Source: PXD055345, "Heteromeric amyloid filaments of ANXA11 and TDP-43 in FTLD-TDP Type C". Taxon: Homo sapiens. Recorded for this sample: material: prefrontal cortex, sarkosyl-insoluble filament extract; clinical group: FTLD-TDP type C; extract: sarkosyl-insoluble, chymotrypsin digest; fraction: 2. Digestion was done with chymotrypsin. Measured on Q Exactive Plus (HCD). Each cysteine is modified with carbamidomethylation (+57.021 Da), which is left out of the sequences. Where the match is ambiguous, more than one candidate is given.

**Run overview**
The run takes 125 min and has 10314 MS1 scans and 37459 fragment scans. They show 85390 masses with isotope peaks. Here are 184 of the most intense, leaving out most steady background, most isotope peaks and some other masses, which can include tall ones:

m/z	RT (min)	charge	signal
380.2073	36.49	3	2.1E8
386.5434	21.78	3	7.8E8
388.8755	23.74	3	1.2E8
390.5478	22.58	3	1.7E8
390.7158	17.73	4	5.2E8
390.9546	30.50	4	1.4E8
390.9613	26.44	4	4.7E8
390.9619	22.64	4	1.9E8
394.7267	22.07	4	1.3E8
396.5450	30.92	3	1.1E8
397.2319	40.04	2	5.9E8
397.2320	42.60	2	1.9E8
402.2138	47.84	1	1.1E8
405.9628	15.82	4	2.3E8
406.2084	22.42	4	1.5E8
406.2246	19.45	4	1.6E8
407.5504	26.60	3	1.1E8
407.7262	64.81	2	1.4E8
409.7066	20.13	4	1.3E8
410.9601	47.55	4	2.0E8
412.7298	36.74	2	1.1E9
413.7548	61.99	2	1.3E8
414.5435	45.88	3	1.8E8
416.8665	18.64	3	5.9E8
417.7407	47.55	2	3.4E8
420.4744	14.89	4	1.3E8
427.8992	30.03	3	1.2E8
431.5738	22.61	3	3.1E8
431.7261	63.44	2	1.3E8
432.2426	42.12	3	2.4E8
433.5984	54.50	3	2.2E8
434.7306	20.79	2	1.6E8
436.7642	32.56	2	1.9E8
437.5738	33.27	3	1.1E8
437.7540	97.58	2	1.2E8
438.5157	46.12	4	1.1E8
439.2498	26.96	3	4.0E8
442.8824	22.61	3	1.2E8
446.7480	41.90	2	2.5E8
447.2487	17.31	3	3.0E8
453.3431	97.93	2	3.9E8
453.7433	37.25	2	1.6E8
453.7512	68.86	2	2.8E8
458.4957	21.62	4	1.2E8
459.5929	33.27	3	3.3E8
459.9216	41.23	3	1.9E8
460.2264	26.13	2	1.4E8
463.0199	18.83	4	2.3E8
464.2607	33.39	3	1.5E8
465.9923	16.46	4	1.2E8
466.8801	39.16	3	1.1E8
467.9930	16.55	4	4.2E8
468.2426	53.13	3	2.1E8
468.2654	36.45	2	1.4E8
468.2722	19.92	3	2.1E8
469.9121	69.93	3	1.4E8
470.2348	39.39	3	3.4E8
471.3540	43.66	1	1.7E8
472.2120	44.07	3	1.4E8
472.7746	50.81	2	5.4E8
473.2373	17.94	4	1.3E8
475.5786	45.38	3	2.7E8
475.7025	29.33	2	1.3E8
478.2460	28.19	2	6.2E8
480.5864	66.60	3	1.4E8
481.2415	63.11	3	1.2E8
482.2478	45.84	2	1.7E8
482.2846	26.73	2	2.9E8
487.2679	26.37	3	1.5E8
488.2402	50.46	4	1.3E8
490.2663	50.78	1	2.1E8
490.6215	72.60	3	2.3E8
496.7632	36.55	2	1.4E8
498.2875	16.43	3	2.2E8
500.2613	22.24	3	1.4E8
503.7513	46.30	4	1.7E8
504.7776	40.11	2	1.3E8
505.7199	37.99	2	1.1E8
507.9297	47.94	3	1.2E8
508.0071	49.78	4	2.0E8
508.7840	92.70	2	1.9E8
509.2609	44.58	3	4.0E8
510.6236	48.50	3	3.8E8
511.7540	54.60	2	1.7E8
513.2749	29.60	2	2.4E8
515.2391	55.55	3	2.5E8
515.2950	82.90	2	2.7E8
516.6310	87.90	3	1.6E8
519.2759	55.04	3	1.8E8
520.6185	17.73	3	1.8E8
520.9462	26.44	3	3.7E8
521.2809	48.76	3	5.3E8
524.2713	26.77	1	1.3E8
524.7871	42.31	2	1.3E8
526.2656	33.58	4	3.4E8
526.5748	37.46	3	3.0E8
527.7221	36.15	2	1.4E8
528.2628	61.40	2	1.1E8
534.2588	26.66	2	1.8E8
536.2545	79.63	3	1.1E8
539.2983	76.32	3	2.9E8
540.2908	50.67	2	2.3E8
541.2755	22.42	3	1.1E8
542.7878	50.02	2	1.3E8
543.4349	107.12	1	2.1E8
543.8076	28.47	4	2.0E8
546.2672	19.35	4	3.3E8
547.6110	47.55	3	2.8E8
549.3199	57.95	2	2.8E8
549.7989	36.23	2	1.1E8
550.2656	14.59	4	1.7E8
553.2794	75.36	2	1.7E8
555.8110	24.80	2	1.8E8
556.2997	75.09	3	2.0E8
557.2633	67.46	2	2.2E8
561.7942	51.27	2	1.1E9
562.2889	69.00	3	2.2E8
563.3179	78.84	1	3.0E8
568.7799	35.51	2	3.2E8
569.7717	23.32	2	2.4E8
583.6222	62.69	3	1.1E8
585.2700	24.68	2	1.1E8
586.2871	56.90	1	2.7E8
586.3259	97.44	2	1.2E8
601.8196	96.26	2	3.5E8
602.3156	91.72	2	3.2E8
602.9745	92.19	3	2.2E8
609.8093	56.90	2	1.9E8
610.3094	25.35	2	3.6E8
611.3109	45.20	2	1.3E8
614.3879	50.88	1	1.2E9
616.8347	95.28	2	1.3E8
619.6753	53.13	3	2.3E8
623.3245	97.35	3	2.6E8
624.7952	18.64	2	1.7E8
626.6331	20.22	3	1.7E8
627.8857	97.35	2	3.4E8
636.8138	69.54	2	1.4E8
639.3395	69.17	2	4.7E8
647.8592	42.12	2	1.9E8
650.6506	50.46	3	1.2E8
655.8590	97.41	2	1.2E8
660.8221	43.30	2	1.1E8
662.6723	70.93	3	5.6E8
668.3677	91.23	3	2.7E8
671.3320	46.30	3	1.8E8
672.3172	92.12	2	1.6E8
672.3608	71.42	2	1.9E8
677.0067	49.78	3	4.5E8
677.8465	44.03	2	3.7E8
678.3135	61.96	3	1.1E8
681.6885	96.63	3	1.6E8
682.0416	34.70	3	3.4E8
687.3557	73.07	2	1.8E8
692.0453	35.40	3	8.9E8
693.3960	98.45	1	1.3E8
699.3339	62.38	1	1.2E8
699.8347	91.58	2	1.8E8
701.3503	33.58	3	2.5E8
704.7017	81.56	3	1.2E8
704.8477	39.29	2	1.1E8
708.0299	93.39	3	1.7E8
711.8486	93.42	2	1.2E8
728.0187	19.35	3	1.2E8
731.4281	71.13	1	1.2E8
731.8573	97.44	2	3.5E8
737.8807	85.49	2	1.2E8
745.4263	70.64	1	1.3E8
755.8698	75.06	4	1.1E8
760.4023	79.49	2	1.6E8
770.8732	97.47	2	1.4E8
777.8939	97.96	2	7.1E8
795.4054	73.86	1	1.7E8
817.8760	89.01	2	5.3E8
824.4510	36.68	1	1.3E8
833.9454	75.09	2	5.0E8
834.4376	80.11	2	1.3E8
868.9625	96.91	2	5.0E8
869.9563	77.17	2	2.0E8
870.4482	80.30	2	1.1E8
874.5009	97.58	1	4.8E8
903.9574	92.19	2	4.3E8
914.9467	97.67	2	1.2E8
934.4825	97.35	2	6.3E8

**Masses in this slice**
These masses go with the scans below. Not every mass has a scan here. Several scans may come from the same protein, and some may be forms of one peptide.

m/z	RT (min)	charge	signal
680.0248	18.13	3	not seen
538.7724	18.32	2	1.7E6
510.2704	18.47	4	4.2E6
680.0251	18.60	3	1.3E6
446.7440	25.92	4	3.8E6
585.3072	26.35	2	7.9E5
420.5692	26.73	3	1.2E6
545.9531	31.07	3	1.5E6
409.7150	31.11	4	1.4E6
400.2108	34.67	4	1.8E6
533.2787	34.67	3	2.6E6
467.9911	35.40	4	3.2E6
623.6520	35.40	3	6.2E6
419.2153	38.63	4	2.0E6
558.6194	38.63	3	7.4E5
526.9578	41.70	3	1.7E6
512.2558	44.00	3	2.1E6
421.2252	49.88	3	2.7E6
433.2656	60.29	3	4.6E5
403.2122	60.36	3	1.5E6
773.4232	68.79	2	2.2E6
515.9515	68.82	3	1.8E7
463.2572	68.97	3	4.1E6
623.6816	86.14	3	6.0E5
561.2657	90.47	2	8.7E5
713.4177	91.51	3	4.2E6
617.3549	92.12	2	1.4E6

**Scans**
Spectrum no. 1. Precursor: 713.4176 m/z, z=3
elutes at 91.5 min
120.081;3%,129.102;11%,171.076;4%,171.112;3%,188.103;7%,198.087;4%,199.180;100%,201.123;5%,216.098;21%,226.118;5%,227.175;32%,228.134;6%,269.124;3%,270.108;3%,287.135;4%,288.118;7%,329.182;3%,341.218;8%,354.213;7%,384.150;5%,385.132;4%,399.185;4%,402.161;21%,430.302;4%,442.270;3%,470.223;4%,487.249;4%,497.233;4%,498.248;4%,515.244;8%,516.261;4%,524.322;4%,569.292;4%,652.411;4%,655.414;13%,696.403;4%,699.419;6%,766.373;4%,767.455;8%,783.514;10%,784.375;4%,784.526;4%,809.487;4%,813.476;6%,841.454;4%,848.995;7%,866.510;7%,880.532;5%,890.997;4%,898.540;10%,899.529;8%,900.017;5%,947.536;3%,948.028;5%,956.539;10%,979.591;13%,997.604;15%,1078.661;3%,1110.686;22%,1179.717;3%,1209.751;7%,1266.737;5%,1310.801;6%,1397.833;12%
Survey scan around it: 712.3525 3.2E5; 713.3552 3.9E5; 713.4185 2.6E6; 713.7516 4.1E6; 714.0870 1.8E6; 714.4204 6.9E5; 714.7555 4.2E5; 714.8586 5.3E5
Match: IINTADISTVIVDKPQKAVL, 99%
Ion assignments: y4 at 430.302, y6 at 655.414, y7 at 783.514, y8 at 898.540, y9 at 997.604, y10 at 1110.686, y11 at 1209.751, y12 at 1310.801, y13 at 1397.833, y13(2+) at 699.419, y15(2+) at 813.476, y16(2+) at 848.995, y18(2+) at 956.539, b2 at 227.175, b3 at 341.218, b4 at 442.270, y8-H2O at 880.532, y9-H2O at 979.591, y17-NH3(2+) at 890.997, y18-H2O(2+) at 947.536, y18-NH3(2+) at 948.028, a2 at 199.180, int AV at 171.112, int NT-CO at 188.103, int NT-H2O at 198.087, int IS at 201.123, int NT at 216.098, int PQ at 226.118, int IN at 228.134, int NTA-H2O at 269.124, int TAD-H2O at 270.108, int NTA at 287.135, int TAD at 288.118, int INT at 329.182, int KPQ at 354.213, int NTAD at 402.161, int PQKAV at 524.322

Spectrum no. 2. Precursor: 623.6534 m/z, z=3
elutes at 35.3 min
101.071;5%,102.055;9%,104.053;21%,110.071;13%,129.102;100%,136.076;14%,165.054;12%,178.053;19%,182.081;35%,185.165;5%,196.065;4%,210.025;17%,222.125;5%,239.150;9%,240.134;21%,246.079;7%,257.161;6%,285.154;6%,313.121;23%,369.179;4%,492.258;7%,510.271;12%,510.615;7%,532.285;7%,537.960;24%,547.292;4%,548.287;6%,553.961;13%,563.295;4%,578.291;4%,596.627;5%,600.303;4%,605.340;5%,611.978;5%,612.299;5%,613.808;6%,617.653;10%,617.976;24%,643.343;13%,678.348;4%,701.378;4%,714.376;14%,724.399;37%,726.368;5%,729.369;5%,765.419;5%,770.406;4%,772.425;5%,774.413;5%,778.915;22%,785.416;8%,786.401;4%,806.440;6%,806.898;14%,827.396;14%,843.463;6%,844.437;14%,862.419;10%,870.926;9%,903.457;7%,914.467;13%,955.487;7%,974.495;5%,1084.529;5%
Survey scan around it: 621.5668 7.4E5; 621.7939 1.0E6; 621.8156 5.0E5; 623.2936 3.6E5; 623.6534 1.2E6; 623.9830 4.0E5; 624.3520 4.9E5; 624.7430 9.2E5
Match: KQGVTEAAEKTKEGVMY, 99%
Ion assignments: y1 at 182.081, y2 at 313.121, y7 at 827.396, y8 at 955.487, y9 at 1084.529, y10(2+) at 578.291, y11(2+) at 613.808, y15(2+) at 806.898, y16(2+) at 870.926, b2 at 257.161, b6 at 643.343, b7 at 714.376, b8 at 785.416, b15(2+) at 778.915, b16(2+) at 844.437, y16-NH3(2+) at 862.419, b2-H2O at 239.150, b2-NH3 at 240.134, b11-H2O(2+) at 563.295, b15-NH3(2+) at 770.406, prec-H2O(3+) at 617.653, prec-NH3(3+) at 617.976, int QGV at 285.154, Q immonium at 101.071, E immonium at 102.055, M immonium at 104.053, Y immonium at 136.076

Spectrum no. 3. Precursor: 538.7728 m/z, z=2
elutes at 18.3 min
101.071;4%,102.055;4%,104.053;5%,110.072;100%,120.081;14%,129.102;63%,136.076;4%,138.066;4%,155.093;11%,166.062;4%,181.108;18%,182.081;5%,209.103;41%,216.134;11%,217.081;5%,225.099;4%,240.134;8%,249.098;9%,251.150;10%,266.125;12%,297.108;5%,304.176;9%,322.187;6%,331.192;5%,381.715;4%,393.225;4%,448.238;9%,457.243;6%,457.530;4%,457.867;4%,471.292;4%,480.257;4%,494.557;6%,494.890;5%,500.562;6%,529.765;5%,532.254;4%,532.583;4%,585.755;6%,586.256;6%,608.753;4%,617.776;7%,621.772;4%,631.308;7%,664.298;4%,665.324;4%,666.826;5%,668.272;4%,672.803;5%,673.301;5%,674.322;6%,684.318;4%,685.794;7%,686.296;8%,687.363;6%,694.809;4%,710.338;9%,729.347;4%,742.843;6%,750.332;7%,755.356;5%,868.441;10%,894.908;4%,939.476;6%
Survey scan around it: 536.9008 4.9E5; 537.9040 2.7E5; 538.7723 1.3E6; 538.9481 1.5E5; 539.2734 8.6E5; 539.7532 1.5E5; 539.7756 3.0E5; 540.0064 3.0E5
Match: HALASKATDY, 99%
Ion assignments: y1 at 182.081, y2 at 297.108, y6 at 684.318, y7 at 755.356, y8 at 868.441, y9 at 939.476, b2 at 209.103, b3 at 322.187, b4 at 393.225, b5 at 480.257, b9(2+) at 448.238, b3-H2O at 304.176, b7-H2O(2+) at 331.192, b8-H2O(2+) at 381.715, a2 at 181.108, prec-H2O(2+) at 529.765, int SK at 216.134, int TD at 217.081, H immonium at 110.072, Y immonium at 136.076

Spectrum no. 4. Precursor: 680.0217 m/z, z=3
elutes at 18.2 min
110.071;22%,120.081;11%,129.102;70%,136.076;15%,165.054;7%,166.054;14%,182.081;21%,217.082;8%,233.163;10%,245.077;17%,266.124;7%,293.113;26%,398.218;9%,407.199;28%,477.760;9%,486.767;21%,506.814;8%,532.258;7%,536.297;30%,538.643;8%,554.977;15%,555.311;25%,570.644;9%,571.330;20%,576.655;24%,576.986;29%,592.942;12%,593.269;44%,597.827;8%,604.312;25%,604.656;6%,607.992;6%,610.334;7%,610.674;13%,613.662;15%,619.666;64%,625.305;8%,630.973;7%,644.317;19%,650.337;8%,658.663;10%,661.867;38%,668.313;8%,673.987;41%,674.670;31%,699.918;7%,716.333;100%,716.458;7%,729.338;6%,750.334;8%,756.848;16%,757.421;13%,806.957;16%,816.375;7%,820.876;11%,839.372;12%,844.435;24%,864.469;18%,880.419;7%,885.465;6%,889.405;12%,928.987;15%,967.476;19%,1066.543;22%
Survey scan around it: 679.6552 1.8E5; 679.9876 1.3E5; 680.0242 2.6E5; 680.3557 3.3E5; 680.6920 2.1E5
Match: RSYPPDKKVKAKDVDEY, 99%
Ion assignments: y1 at 182.081, y7 at 839.372, y8 at 967.476, y9 at 1066.543, y10(2+) at 597.827, y11(2+) at 661.867, b3 at 407.199, b6 at 716.333, b7 at 844.435, b8(2+) at 486.767, b9(2+) at 536.297, b12(2+) at 699.918, b13(2+) at 757.421, b14(2+) at 806.957, b15(2+) at 864.469, b16(2+) at 928.987, y2-H2O at 293.113, y6-H2O at 750.334, b8-H2O(2+) at 477.760, Y immonium at 136.076

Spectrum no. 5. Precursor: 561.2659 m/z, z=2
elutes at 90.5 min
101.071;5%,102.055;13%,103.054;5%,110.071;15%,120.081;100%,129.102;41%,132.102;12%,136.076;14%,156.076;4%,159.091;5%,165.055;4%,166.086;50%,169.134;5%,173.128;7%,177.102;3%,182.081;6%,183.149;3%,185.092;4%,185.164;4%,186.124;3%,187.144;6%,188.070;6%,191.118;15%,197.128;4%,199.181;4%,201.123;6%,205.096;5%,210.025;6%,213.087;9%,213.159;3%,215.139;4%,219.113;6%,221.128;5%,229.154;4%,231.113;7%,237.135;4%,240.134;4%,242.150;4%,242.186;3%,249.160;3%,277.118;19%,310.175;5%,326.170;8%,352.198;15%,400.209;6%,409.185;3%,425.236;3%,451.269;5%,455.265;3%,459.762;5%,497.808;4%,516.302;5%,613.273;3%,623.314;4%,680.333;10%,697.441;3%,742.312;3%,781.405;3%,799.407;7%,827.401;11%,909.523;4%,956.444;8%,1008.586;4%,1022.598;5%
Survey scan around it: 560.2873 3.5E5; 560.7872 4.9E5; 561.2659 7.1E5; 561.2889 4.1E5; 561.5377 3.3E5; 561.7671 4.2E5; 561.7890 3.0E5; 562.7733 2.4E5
Match: TLHVGDGFEF, 99%
Ion assignments: y1 at 166.086, b2 at 215.139, b3 at 352.198, b4 at 451.269, b6 at 623.314, b7 at 680.333, b8 at 827.401, b9 at 956.444, y2-H2O at 277.118, b2-H2O at 197.128, a2 at 187.144, a8 at 799.407, int GF-CO at 177.102, int GF at 205.096, int HV at 237.135, int HVGD at 409.185, E immonium at 102.055, H immonium at 110.071, F immonium at 120.081

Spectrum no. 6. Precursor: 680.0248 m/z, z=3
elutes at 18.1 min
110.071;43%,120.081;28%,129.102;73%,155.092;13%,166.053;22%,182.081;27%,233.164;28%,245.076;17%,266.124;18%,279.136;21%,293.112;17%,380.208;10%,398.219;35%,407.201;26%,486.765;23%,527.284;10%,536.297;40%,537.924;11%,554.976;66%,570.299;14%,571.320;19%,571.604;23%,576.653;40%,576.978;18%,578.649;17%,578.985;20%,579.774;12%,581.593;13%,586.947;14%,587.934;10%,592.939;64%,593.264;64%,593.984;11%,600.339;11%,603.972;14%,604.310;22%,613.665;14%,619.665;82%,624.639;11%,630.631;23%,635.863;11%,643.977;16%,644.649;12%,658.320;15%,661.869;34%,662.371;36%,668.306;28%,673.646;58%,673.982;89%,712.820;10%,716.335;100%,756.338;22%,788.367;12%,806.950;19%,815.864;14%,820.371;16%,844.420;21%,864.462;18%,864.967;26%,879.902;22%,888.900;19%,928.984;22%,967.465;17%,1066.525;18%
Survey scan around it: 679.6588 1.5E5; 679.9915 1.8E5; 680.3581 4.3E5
The same precursor as scan 4 and at about the same time. Shared peaks include that scan's b9(2+), b14(2+), b15(2+), b16(2+), y1, y8, y9 and y11(2+).
Match: RSYPPDKKVKAKDVDEY, 99%
Ion assignments: y1 at 182.081, y8 at 967.465, y9 at 1066.525, y11(2+) at 661.869, b3 at 407.201, b6 at 716.335, b7 at 844.420, b8(2+) at 486.765, b9(2+) at 536.297, b10(2+) at 600.339, b11(2+) at 635.863, b14(2+) at 806.950, b15(2+) at 864.462, b16(2+) at 928.984, y2-H2O at 293.112, b9-H2O(2+) at 527.284, y11(2+)+i at 662.371, b15(2+)+i at 864.967

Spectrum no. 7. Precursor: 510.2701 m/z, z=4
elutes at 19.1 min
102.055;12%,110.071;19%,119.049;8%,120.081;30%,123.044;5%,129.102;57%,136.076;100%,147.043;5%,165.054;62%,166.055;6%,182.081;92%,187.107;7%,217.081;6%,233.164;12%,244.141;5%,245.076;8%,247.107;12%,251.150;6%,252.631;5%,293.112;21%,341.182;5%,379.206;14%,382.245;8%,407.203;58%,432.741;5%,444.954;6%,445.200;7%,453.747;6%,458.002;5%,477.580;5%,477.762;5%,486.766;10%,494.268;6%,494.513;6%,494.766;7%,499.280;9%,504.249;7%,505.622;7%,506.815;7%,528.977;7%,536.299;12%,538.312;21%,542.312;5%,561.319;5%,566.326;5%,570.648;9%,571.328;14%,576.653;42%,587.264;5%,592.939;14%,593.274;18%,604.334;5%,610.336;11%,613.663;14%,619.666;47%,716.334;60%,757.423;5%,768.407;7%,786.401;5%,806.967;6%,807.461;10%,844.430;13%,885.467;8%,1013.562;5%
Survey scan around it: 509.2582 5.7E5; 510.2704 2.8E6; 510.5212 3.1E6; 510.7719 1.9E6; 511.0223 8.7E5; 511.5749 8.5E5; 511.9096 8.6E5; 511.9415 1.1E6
Same neutral mass as scan 6, in a different charge state. Shared peaks include that scan's b3, b6, b7, b8(2+), b9(2+), b14(2+) and y1.
Match: RSYPPDKKVKAKDVDEY, 99%
Ion assignments: y1 at 182.081, b2 at 244.141, b3 at 407.203, b4(2+) at 252.631, b6 at 716.334, b7 at 844.430, b8(2+) at 486.766, b9(2+) at 536.299, b13(2+) at 757.423, b14(2+) at 806.967, b14(3+) at 538.312, b15(3+) at 576.653, b16(3+) at 619.666, y2-H2O at 293.112, b8-H2O(2+) at 477.762, a3 at 379.206, int DE-CO at 217.081, int DE at 245.076, int PDK at 341.182, int PPDKK at 566.326, E immonium at 102.055, Y immonium at 136.076

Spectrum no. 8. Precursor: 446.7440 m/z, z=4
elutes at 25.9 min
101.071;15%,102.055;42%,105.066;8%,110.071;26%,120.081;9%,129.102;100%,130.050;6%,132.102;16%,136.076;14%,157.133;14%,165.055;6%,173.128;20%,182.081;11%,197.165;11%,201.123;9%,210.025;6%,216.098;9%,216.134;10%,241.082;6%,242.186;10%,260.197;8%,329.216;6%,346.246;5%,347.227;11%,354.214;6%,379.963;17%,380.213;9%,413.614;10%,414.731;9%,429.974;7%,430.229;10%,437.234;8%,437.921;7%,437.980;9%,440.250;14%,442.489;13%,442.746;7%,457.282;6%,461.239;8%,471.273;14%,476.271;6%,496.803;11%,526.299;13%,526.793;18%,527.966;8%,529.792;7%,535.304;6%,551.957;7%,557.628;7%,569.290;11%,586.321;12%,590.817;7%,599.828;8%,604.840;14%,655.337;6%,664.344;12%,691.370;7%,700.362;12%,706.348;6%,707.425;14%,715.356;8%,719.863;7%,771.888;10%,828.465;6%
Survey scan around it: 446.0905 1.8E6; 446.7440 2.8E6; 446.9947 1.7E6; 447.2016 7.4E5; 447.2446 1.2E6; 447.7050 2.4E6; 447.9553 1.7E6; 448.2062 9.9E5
Match: KLSQEEQLKSHESKL, 99%
Ion assignments: y1 at 132.102, y2 at 260.197, y3 at 347.227, y4 at 476.271, y6 at 700.362, y7 at 828.465, y7(2+) at 414.731, y8(2+) at 471.273, y9(2+) at 535.304, y10(2+) at 599.828, y11(2+) at 664.344, y13(2+) at 771.888, b2 at 242.186, b3 at 329.216, b4 at 457.282, b5 at 586.321, b6 at 715.356, y9-H2O(2+) at 526.299, y9-NH3(2+) at 526.793, y10-H2O(2+) at 590.817, y11-H2O(2+) at 655.337, y12-NH3(2+) at 719.863, b4-NH3 at 440.250, b5-NH3 at 569.290, prec-NH3(4+) at 442.489, Q immonium at 101.071, E immonium at 102.055, H immonium at 110.071

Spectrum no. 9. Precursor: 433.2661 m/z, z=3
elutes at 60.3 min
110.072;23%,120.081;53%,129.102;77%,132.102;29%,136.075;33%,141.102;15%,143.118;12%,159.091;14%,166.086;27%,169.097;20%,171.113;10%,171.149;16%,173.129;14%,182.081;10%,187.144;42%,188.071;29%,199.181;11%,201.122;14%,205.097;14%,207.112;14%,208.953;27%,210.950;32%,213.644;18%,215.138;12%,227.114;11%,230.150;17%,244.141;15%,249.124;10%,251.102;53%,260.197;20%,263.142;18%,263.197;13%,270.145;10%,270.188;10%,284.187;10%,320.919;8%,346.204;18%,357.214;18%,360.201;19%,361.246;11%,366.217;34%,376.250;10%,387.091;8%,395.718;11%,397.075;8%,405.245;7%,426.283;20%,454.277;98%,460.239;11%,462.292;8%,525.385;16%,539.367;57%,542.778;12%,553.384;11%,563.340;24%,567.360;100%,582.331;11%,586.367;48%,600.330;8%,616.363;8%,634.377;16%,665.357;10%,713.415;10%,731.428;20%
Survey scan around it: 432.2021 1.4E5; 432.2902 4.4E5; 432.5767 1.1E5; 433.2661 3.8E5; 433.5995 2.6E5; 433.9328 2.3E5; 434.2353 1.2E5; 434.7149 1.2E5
Match: SRPLLPATTTKL, 99%
Ion assignments: y1 at 132.102, y2 at 260.197, y3 at 361.246, y4 at 462.292, y5 at 563.340, y6 at 634.377, y7 at 731.428, y7(2+) at 366.217, b2 at 244.141, b4 at 454.277, b5 at 567.360, b5(2+) at 284.187, y6-H2O at 616.363, y7-H2O at 713.415, y7-H2O(2+) at 357.214, b2-NH3 at 227.114, a4 at 426.283, a5 at 539.367, int PAT at 270.145

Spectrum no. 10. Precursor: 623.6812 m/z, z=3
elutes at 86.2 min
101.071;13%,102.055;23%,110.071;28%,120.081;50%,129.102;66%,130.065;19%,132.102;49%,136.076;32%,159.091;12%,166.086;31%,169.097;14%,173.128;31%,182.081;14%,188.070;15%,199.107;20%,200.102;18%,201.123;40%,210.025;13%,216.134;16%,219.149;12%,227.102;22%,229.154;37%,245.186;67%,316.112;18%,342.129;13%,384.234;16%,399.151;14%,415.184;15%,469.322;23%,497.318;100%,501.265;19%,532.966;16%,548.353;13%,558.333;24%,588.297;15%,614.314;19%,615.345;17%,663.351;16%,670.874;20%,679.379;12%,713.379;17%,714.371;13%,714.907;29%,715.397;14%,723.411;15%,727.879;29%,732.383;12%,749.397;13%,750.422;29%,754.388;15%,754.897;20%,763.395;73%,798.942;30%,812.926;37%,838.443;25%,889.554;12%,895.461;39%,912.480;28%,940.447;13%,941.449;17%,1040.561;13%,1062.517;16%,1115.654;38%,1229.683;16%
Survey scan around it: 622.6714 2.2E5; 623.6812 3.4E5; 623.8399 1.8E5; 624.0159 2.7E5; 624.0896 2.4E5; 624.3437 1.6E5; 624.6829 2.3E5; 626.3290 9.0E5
Match: SKAVDSPNIKAVDEAVIL, 99%
Ion assignments: y1 at 132.102, y2 at 245.186, b2 at 216.134, b5 at 501.265, b6 at 588.297, b9 at 912.480, b10 at 1040.561, b13(2+) at 663.351, b14(2+) at 727.879, b15(2+) at 763.395, b16(2+) at 812.926, b2-NH3 at 199.107, b9-NH3 at 895.461, b15-H2O(2+) at 754.388, int DEA at 316.112, int AVDE at 415.184, E immonium at 102.055, b15-H2O(2+)+i at 754.897

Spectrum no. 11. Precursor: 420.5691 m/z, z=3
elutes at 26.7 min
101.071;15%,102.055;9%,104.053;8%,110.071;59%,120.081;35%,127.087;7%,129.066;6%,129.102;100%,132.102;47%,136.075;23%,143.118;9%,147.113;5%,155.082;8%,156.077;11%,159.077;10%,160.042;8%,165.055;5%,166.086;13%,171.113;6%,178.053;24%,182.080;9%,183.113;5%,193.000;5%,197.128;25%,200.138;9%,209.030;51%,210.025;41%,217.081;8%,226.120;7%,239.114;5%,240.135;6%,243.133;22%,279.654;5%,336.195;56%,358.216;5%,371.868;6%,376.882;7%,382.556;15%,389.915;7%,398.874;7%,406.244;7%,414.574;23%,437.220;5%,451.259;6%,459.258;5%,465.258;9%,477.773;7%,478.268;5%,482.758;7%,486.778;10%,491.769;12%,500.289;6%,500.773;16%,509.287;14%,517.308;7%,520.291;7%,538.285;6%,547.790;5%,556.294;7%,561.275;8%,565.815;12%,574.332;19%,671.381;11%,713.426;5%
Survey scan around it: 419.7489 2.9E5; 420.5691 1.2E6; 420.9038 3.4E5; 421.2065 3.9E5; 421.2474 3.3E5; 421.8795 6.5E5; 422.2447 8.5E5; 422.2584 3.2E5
Match: KATGKNLSEAQL, 99%
Ion assignments: y1 at 132.102, b2 at 200.138, b4 at 358.216, b7 at 713.426, b9(2+) at 465.258, b10(2+) at 500.773, y2-NH3 at 243.133, b2-NH3 at 183.113, b10-H2O(2+) at 491.769, b11-NH3(2+) at 556.294, prec-H2O(3+) at 414.574, Q immonium at 101.071, E immonium at 102.055

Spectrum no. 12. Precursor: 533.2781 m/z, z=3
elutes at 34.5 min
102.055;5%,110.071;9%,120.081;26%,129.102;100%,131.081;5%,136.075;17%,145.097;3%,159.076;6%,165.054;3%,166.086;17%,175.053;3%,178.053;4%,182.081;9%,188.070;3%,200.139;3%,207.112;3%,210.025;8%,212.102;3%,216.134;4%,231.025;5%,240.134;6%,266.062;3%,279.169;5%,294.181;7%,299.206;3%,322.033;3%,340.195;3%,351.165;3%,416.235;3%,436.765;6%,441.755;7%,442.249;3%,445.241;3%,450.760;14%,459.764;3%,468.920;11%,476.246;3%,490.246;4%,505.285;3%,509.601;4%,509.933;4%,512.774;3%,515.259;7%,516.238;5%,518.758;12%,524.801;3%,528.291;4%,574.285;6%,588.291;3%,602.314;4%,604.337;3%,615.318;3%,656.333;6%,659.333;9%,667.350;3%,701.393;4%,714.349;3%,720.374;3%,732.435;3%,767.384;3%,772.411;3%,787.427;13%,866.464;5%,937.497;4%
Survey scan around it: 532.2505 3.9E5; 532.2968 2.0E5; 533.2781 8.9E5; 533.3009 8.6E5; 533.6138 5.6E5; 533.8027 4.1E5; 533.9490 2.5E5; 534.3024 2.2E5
Match: ASKATDYEKKPNVF, 99%
Ion assignments: y1 at 166.086, y4 at 476.246, y5 at 604.337, y6 at 732.435, y8(2+) at 512.774, y11(2+) at 656.333, y12(2+) at 720.374, y13(3+) at 509.601, b2 at 159.076, b6 at 574.285, b12(2+) at 667.350, b4-H2O at 340.195, a2 at 131.081, E immonium at 102.055, F immonium at 120.081, Y immonium at 136.075, y13(3+)+i at 509.933

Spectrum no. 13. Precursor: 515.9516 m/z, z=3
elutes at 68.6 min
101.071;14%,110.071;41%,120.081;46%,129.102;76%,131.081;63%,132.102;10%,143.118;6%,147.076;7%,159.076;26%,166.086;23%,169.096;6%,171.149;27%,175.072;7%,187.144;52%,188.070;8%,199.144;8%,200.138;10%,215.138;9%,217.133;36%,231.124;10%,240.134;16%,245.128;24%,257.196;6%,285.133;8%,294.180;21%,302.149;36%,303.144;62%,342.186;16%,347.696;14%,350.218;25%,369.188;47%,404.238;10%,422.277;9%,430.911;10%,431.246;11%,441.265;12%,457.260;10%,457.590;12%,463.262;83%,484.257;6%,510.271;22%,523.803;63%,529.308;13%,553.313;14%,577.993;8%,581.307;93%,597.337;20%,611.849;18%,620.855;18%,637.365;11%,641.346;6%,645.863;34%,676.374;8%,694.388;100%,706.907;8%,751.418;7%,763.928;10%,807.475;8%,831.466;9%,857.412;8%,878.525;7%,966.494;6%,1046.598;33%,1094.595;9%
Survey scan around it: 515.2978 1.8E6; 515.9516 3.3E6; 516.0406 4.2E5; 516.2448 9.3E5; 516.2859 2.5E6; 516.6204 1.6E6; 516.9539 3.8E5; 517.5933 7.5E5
Match: SAPPFPAAIGSQKKF, 99%
Ion assignments: y1 at 166.086, y2 at 294.180, y3 at 422.277, y5 at 637.365, y6 at 694.388, y6(2+) at 347.696, y7 at 807.475, y7(2+) at 404.238, y10 at 1046.598, y10(2+) at 523.803, y11(2+) at 597.337, y12(2+) at 645.863, y12(3+) at 430.911, y13(3+) at 463.262, b2 at 159.076, y6-H2O at 676.374, y8-NH3(2+) at 431.246, a2 at 131.081, prec-NH3(3+) at 510.271, int PAA at 240.134, int PFPAA at 484.257, int PPFPAA at 581.307, Q immonium at 101.071, F immonium at 120.081

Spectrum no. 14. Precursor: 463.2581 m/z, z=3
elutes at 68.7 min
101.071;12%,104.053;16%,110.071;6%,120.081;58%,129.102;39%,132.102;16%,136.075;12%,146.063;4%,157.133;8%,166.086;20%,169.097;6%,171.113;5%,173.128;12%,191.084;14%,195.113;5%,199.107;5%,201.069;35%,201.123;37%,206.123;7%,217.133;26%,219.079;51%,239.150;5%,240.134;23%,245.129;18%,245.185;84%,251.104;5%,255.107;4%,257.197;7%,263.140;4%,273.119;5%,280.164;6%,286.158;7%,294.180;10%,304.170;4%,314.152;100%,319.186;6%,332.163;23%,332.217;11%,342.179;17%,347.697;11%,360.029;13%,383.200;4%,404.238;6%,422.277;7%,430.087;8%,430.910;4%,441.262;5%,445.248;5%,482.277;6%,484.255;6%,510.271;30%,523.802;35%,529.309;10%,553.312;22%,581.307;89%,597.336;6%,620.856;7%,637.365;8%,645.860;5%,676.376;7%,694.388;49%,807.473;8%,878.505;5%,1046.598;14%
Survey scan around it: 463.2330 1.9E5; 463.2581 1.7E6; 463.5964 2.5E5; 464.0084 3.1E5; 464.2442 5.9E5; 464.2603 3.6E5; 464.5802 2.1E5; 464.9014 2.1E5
Against scan 13, the neutral mass is about 158.08 Da lighter. Recurring here: that scan's y6(2+), y7, y7(2+), y10, y10(2+), y11(2+), y12(2+) and y12(3+).
Match: PPFPAAIGSQKKF, 90%
Ion assignments: y1 at 166.086, y2 at 294.180, y3 at 422.277, y5 at 637.365, y5(2+) at 319.186, y6(2+) at 347.697, y7 at 807.473, y7(2+) at 404.238, y8 at 878.505, y10 at 1046.598, y10(2+) at 523.802, y11(2+) at 597.336, y12(2+) at 645.860, y12(3+) at 430.910, b2 at 195.113, b3 at 342.179, b5 at 510.271, b6 at 581.307, b7 at 694.388, b7-H2O at 676.376, a5 at 482.277, a6 at 553.312, int PAA at 240.134, int GSQ-H2O at 255.107, int GSQ at 273.119, int PFPAA at 484.255, Q immonium at 101.071, F immonium at 120.081

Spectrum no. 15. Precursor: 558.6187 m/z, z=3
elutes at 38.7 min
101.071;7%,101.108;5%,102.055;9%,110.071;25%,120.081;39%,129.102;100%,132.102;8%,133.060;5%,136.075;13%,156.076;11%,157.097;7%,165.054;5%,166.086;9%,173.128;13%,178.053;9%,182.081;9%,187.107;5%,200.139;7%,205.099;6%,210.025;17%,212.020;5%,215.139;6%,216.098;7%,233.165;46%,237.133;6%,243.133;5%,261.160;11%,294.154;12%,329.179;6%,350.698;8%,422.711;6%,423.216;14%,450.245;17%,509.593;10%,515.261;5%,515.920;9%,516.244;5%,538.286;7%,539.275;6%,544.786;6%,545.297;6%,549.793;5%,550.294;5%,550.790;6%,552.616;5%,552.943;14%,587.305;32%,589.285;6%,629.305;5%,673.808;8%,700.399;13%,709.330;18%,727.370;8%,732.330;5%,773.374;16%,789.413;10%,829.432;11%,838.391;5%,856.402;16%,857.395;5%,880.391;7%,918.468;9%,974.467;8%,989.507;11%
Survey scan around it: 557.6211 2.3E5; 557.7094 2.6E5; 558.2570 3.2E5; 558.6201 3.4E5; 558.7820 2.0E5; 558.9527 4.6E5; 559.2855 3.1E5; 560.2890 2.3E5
Match: KKACDELELHQRF, 99%
Ion assignments: y1 at 166.086, y3 at 450.245, y4 at 587.305, y4(2+) at 294.154, y5(2+) at 350.698, y6 at 829.432, y10(2+) at 673.808, y11(2+) at 709.330, y12(2+) at 773.374, y12(3+) at 515.920, b2(2+) at 129.102, b6 at 732.330, b7(2+) at 423.216, b8 at 974.467, a1 at 101.108, prec-H2O(3+) at 552.616, prec-NH3(3+) at 552.943, int KA at 200.139, int EL-CO at 215.139, int EL at 243.133, Q immonium at 101.071, E immonium at 102.055, H immonium at 110.071, F immonium at 120.081

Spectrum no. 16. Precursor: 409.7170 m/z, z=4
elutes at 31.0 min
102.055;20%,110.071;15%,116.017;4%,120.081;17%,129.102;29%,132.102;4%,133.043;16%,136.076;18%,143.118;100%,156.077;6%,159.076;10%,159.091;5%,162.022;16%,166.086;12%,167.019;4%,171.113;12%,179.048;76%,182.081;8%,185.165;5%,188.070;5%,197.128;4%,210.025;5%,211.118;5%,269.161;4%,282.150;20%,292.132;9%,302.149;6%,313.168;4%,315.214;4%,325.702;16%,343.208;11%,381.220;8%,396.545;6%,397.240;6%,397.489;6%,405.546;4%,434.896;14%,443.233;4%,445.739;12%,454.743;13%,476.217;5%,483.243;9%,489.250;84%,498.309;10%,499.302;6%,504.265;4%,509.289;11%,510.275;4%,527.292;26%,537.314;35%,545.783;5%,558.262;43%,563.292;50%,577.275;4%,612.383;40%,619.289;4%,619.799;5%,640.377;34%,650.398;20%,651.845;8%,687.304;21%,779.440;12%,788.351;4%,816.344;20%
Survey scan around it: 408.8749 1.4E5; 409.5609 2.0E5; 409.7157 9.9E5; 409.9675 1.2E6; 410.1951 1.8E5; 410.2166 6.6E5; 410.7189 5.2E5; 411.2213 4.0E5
Match: GLARGASDEEIKRAY, 99%
Ion assignments: y1 at 182.081, y4 at 537.314, y4(2+) at 269.161, y5 at 650.398, y5(2+) at 325.702, y6 at 779.440, y7(2+) at 454.743, y11(2+) at 619.799, y13(3+) at 489.250, b2 at 171.113, y7-H2O(2+) at 445.739, b4-NH3 at 381.220, a2 at 143.118, E immonium at 102.055, Y immonium at 136.076

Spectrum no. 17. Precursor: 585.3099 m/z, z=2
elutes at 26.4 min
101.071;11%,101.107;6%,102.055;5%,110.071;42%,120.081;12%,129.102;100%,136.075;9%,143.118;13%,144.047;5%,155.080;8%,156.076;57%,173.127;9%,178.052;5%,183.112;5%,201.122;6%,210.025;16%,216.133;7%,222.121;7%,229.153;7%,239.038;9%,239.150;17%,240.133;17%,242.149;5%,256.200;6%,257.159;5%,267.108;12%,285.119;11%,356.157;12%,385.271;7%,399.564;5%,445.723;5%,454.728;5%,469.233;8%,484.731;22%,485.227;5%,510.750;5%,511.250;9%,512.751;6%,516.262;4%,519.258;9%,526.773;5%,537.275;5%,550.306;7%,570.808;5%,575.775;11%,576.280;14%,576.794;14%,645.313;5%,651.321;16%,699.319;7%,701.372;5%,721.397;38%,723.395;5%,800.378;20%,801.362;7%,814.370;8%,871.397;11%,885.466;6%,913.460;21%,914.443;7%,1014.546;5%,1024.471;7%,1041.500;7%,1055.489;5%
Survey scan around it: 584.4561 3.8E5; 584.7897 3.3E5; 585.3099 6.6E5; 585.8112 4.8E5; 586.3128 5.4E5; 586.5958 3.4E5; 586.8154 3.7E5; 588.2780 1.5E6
Match: KQITTELAEH, 99%
Ion assignments: y1 at 156.076, y2 at 285.119, y3 at 356.157, y4 at 469.233, y6 at 699.319, y7 at 800.378, y8 at 913.460, b2 at 257.159, b6 at 701.372, b9 at 1014.546, y2-H2O at 267.108, y9-NH3(2+) at 512.751, b2-H2O at 239.150, b2-NH3 at 240.133, a1 at 101.107, prec-NH3(2+) at 576.794, Q immonium at 101.071, E immonium at 102.055, H immonium at 110.071

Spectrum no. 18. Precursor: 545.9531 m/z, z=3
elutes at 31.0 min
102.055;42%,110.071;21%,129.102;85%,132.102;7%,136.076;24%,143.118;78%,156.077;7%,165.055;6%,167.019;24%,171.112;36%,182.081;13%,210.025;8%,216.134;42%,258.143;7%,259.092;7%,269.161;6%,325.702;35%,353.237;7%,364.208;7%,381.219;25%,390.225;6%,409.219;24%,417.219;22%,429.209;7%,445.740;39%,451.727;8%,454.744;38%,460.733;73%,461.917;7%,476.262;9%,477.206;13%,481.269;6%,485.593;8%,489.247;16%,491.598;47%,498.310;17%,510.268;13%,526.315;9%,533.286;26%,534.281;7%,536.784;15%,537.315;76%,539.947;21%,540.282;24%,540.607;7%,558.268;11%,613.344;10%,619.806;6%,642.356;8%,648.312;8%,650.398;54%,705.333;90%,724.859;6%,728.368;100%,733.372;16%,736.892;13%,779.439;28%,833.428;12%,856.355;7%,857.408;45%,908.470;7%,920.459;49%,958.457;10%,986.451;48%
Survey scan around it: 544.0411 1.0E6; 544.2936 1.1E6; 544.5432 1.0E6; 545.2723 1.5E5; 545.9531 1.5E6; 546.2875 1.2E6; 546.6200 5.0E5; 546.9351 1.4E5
Same neutral mass as scan 16, in a different charge state and at about the same time. Shared peaks include scan 16's y4, y4(2+), y5, y5(2+), y6, y7(2+), y11(2+) and y13(3+).
Match: GLARGASDEEIKRAY, 99%
Ion assignments: y1 at 182.081, y3 at 409.219, y4 at 537.315, y4(2+) at 269.161, y5 at 650.398, y5(2+) at 325.702, y6 at 779.439, y6(2+) at 390.225, y7(2+) at 454.744, y11(2+) at 619.806, y13(2+) at 733.372, y13(3+) at 489.247, b2 at 171.112, b6 at 526.315, b7 at 613.344, b8 at 728.368, b9 at 857.408, b9(2+) at 429.209, b10 at 986.451, y7-H2O(2+) at 445.740, y13-NH3(2+) at 724.859, b4-NH3 at 381.219, a2 at 143.118, a10 at 958.457, prec-H2O(3+) at 539.947, prec-NH3(3+) at 540.282, int EE at 259.092, E immonium at 102.055, Y immonium at 136.076

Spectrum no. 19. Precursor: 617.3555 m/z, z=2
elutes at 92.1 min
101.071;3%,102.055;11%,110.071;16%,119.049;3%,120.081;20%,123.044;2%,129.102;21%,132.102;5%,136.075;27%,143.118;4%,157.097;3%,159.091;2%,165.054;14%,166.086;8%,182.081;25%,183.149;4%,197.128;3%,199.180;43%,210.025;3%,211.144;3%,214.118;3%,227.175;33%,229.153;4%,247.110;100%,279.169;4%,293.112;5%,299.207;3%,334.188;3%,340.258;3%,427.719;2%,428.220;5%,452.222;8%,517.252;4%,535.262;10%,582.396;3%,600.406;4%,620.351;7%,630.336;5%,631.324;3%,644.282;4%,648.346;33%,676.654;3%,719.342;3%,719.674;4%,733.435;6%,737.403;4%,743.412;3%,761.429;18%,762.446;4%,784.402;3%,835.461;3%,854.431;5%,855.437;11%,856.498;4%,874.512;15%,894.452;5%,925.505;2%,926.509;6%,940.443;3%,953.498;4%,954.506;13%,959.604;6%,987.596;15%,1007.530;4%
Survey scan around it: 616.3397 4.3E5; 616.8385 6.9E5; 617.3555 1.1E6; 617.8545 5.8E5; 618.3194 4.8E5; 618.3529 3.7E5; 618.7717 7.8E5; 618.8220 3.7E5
Match: LILPVHSNIPM, 70%
Ion assignments: y2 at 247.110, y8 at 894.452, y9 at 1007.530, b2 at 227.175, b3 at 340.258, b8 at 874.512, b9 at 987.596, b8-H2O at 856.498, a2 at 199.180, a9 at 959.604, int PVH at 334.188, int HSNI at 452.222, int PVHSN at 535.262, int PVHSNI at 648.346, H immonium at 110.071

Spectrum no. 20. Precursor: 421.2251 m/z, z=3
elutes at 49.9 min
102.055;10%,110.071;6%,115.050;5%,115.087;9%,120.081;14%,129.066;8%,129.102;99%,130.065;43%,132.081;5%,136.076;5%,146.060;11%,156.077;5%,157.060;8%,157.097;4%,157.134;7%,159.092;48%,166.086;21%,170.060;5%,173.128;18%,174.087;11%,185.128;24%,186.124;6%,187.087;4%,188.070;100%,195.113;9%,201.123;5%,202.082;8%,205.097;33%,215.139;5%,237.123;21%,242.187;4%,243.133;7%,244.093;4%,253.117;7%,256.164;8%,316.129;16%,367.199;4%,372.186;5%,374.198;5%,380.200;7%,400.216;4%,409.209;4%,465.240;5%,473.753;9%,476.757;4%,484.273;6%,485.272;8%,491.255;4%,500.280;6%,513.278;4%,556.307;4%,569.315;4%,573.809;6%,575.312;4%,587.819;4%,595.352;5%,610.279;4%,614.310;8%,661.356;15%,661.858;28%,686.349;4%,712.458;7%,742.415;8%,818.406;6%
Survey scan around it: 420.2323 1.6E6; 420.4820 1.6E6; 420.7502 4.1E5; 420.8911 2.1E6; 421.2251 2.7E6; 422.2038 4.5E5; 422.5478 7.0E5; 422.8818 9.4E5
Match: NSIKNEKLEW with an M+1 precursor, 98%
Ion assignments: y1 at 205.097, y4 at 575.312, y6 at 818.406, y7(2+) at 473.753, y9(2+) at 573.809, b2 at 202.082, b6 at 686.349, y1-H2O at 187.087, y2-H2O at 316.129, y7-NH3(2+) at 465.240, a2 at 174.087, E immonium at 102.055, W immonium at 159.092

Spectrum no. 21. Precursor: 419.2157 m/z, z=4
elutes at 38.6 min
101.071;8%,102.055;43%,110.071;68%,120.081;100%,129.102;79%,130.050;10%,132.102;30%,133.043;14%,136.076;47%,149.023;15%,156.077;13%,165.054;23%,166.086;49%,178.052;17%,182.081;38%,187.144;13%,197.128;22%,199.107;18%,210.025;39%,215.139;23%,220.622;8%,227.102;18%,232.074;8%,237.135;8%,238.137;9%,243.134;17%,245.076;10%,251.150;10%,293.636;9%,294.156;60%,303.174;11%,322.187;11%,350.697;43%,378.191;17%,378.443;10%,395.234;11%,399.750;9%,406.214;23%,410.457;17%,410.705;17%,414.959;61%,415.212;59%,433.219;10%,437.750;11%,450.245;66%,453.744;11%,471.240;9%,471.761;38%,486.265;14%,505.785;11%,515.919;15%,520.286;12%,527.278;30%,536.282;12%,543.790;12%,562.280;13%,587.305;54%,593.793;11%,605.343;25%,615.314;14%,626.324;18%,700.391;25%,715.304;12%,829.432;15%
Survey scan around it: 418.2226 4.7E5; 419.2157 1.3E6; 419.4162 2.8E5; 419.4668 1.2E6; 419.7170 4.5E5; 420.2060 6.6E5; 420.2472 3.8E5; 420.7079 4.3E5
The same neutral mass as scan 15, in a different charge state and at about the same time. The peaks in common include scan 15's b2(2+), y1, y3, y4, y4(2+), y5(2+), y6 and y12(3+).
Match: KKACDELELHQRF, 99%
Ion assignments: y1 at 166.086, y2 at 322.187, y3 at 450.245, y4 at 587.305, y4(2+) at 294.156, y5 at 700.391, y5(2+) at 350.697, y6 at 829.432, y7(2+) at 471.761, y8(2+) at 536.282, y9(2+) at 593.793, y12(3+) at 515.919, b2(2+) at 129.102, y3-NH3 at 433.219, y6-H2O(2+) at 406.214, y8-H2O(2+) at 527.278, b4-NH3 at 471.240, b5-NH3(2+) at 293.636, b6-NH3 at 715.304, prec-NH3(4+) at 414.959, int EL-CO at 215.139, int AC at 232.074, int EL at 243.134, int DE at 245.076, int LH at 251.150, Q immonium at 101.071, E immonium at 102.055, H immonium at 110.071, F immonium at 120.081, C(cam) immonium at 133.043, prec-NH3(4+)+i at 415.212

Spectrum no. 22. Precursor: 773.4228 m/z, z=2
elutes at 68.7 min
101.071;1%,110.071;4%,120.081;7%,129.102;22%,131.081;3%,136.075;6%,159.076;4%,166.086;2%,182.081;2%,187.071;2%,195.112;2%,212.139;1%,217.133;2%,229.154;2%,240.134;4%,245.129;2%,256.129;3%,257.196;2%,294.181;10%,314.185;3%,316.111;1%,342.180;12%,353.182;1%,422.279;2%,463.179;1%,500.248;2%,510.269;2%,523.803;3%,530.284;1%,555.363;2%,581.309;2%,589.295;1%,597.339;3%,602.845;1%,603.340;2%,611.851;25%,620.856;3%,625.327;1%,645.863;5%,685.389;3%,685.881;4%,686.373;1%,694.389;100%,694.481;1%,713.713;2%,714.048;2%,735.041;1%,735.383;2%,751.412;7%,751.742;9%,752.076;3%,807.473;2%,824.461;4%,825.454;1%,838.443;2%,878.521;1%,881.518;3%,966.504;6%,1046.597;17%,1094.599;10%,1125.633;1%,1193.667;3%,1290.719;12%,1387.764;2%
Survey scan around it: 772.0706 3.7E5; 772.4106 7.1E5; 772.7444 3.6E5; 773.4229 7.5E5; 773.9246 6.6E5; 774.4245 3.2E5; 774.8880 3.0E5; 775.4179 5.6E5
The same neutral mass as scan 13, at another charge and at about the same time. The peaks in common include scan 13's y2, y3, y6, y7, y10, y10(2+), y11(2+) and y12(2+).
Match: SAPPFPAAIGSQKKF, 99%
Ion assignments: y1 at 166.086, y2 at 294.181, y3 at 422.279, y6 at 694.389, y7 at 807.473, y10 at 1046.597, y10(2+) at 523.803, y11 at 1193.667, y11(2+) at 597.339, y12 at 1290.719, y12(2+) at 645.863, y13 at 1387.764, b2 at 159.076, b3 at 256.129, b4 at 353.182, b5 at 500.248, y13-H2O(2+) at 685.389, y13-NH3(2+) at 685.881, a2 at 131.081, int PP at 195.112, int PF-CO at 217.133, int PAA at 240.134, int PF at 245.129, int KK at 257.196, int PPF at 342.180, int PPFPA at 510.269, int PPFPAA at 581.309, Q immonium at 101.071, F immonium at 120.081

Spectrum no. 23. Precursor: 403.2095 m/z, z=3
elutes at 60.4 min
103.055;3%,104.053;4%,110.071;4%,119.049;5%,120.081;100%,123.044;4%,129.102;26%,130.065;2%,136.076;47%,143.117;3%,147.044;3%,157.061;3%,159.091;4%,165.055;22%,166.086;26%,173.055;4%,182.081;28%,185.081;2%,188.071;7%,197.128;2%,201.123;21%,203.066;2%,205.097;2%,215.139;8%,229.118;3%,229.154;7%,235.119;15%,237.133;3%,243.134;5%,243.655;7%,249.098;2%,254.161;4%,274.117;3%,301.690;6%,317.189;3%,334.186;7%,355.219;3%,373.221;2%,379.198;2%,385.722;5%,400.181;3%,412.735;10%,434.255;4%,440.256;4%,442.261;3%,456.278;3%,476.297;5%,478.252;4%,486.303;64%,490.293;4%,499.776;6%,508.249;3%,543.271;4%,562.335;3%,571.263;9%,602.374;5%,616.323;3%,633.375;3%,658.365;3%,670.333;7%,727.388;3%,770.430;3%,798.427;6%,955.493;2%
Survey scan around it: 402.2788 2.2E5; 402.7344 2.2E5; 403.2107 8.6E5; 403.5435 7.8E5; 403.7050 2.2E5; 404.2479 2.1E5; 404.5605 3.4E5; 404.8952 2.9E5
Match: DLKVPRDMAY, 90%
Ion assignments: y1 at 182.081, b2 at 229.118, b4 at 456.278, b6(2+) at 355.219, b7(2+) at 412.735, b8 at 955.493, b8(2+) at 478.252, a2 at 201.123, int PRDMA at 571.263, M immonium at 104.053, Y immonium at 136.076

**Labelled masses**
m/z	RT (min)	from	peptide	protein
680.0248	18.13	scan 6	RSYPPDKKVKAKDVDEY	PSD3
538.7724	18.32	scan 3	HALASKATDY	PSD3
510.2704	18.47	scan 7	RSYPPDKKVKAKDVDEY	PSD3
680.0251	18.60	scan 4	RSYPPDKKVKAKDVDEY	PSD3
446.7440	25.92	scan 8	KLSQEEQLKSHESKL	PSD3
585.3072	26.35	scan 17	KQITTELAEH	PSD3
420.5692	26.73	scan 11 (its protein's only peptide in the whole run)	KATGKNLSEAQL	CALML5, a contaminant (rests on one peptide)
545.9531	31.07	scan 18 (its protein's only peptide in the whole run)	GLARGASDEEIKRAY	DNAJB1 (rests on one peptide)
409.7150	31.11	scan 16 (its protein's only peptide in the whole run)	GLARGASDEEIKRAY	DNAJB1 (rests on one peptide)
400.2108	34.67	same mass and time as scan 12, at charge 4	ASKATDYEKKPNVF	PSD3
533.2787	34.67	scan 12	ASKATDYEKKPNVF	PSD3
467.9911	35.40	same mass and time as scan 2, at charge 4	KQGVTEAAEKTKEGVMY	SNCG
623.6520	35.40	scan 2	KQGVTEAAEKTKEGVMY	SNCG
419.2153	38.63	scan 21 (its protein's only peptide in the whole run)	KKACDELELHQRF	ZMYND11 (rests on one peptide)
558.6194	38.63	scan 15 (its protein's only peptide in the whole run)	KKACDELELHQRF	ZMYND11 (rests on one peptide)
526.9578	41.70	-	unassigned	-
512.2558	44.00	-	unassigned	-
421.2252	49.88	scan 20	NSIKNEKLEW with an M+1 precursor	PSD3 (or a close relative)
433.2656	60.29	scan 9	SRPLLPATTTKL	PSD3
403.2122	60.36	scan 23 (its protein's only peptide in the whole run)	DLKVPRDMAY	VPS33B (rests on one peptide)
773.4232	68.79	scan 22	SAPPFPAAIGSQKKF	PSD3
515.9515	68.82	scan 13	SAPPFPAAIGSQKKF	PSD3
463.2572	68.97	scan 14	PPFPAAIGSQKKF	PSD3
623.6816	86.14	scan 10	SKAVDSPNIKAVDEAVIL	DHX30
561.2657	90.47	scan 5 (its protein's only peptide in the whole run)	TLHVGDGFEF	SRM (rests on one peptide)
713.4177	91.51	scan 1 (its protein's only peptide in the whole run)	IINTADISTVIVDKPQKAVL	ACSL6 (rests on one peptide)
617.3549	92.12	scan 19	LILPVHSNIPM (uncertain)	DHX30, if the peptide is right

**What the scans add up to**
- Scans 3, 4, 6, 7, 8, 9, 12, 13, 14, 17, 20 and 22: 9 peptides of PH and SEC7 domain-containing protein 3 (PSD3, Q9NYI0). These scans cover residues 729-738, 850-866 and 901-967 of its 1048 residues. 1 of the peptides could also come from a close relative.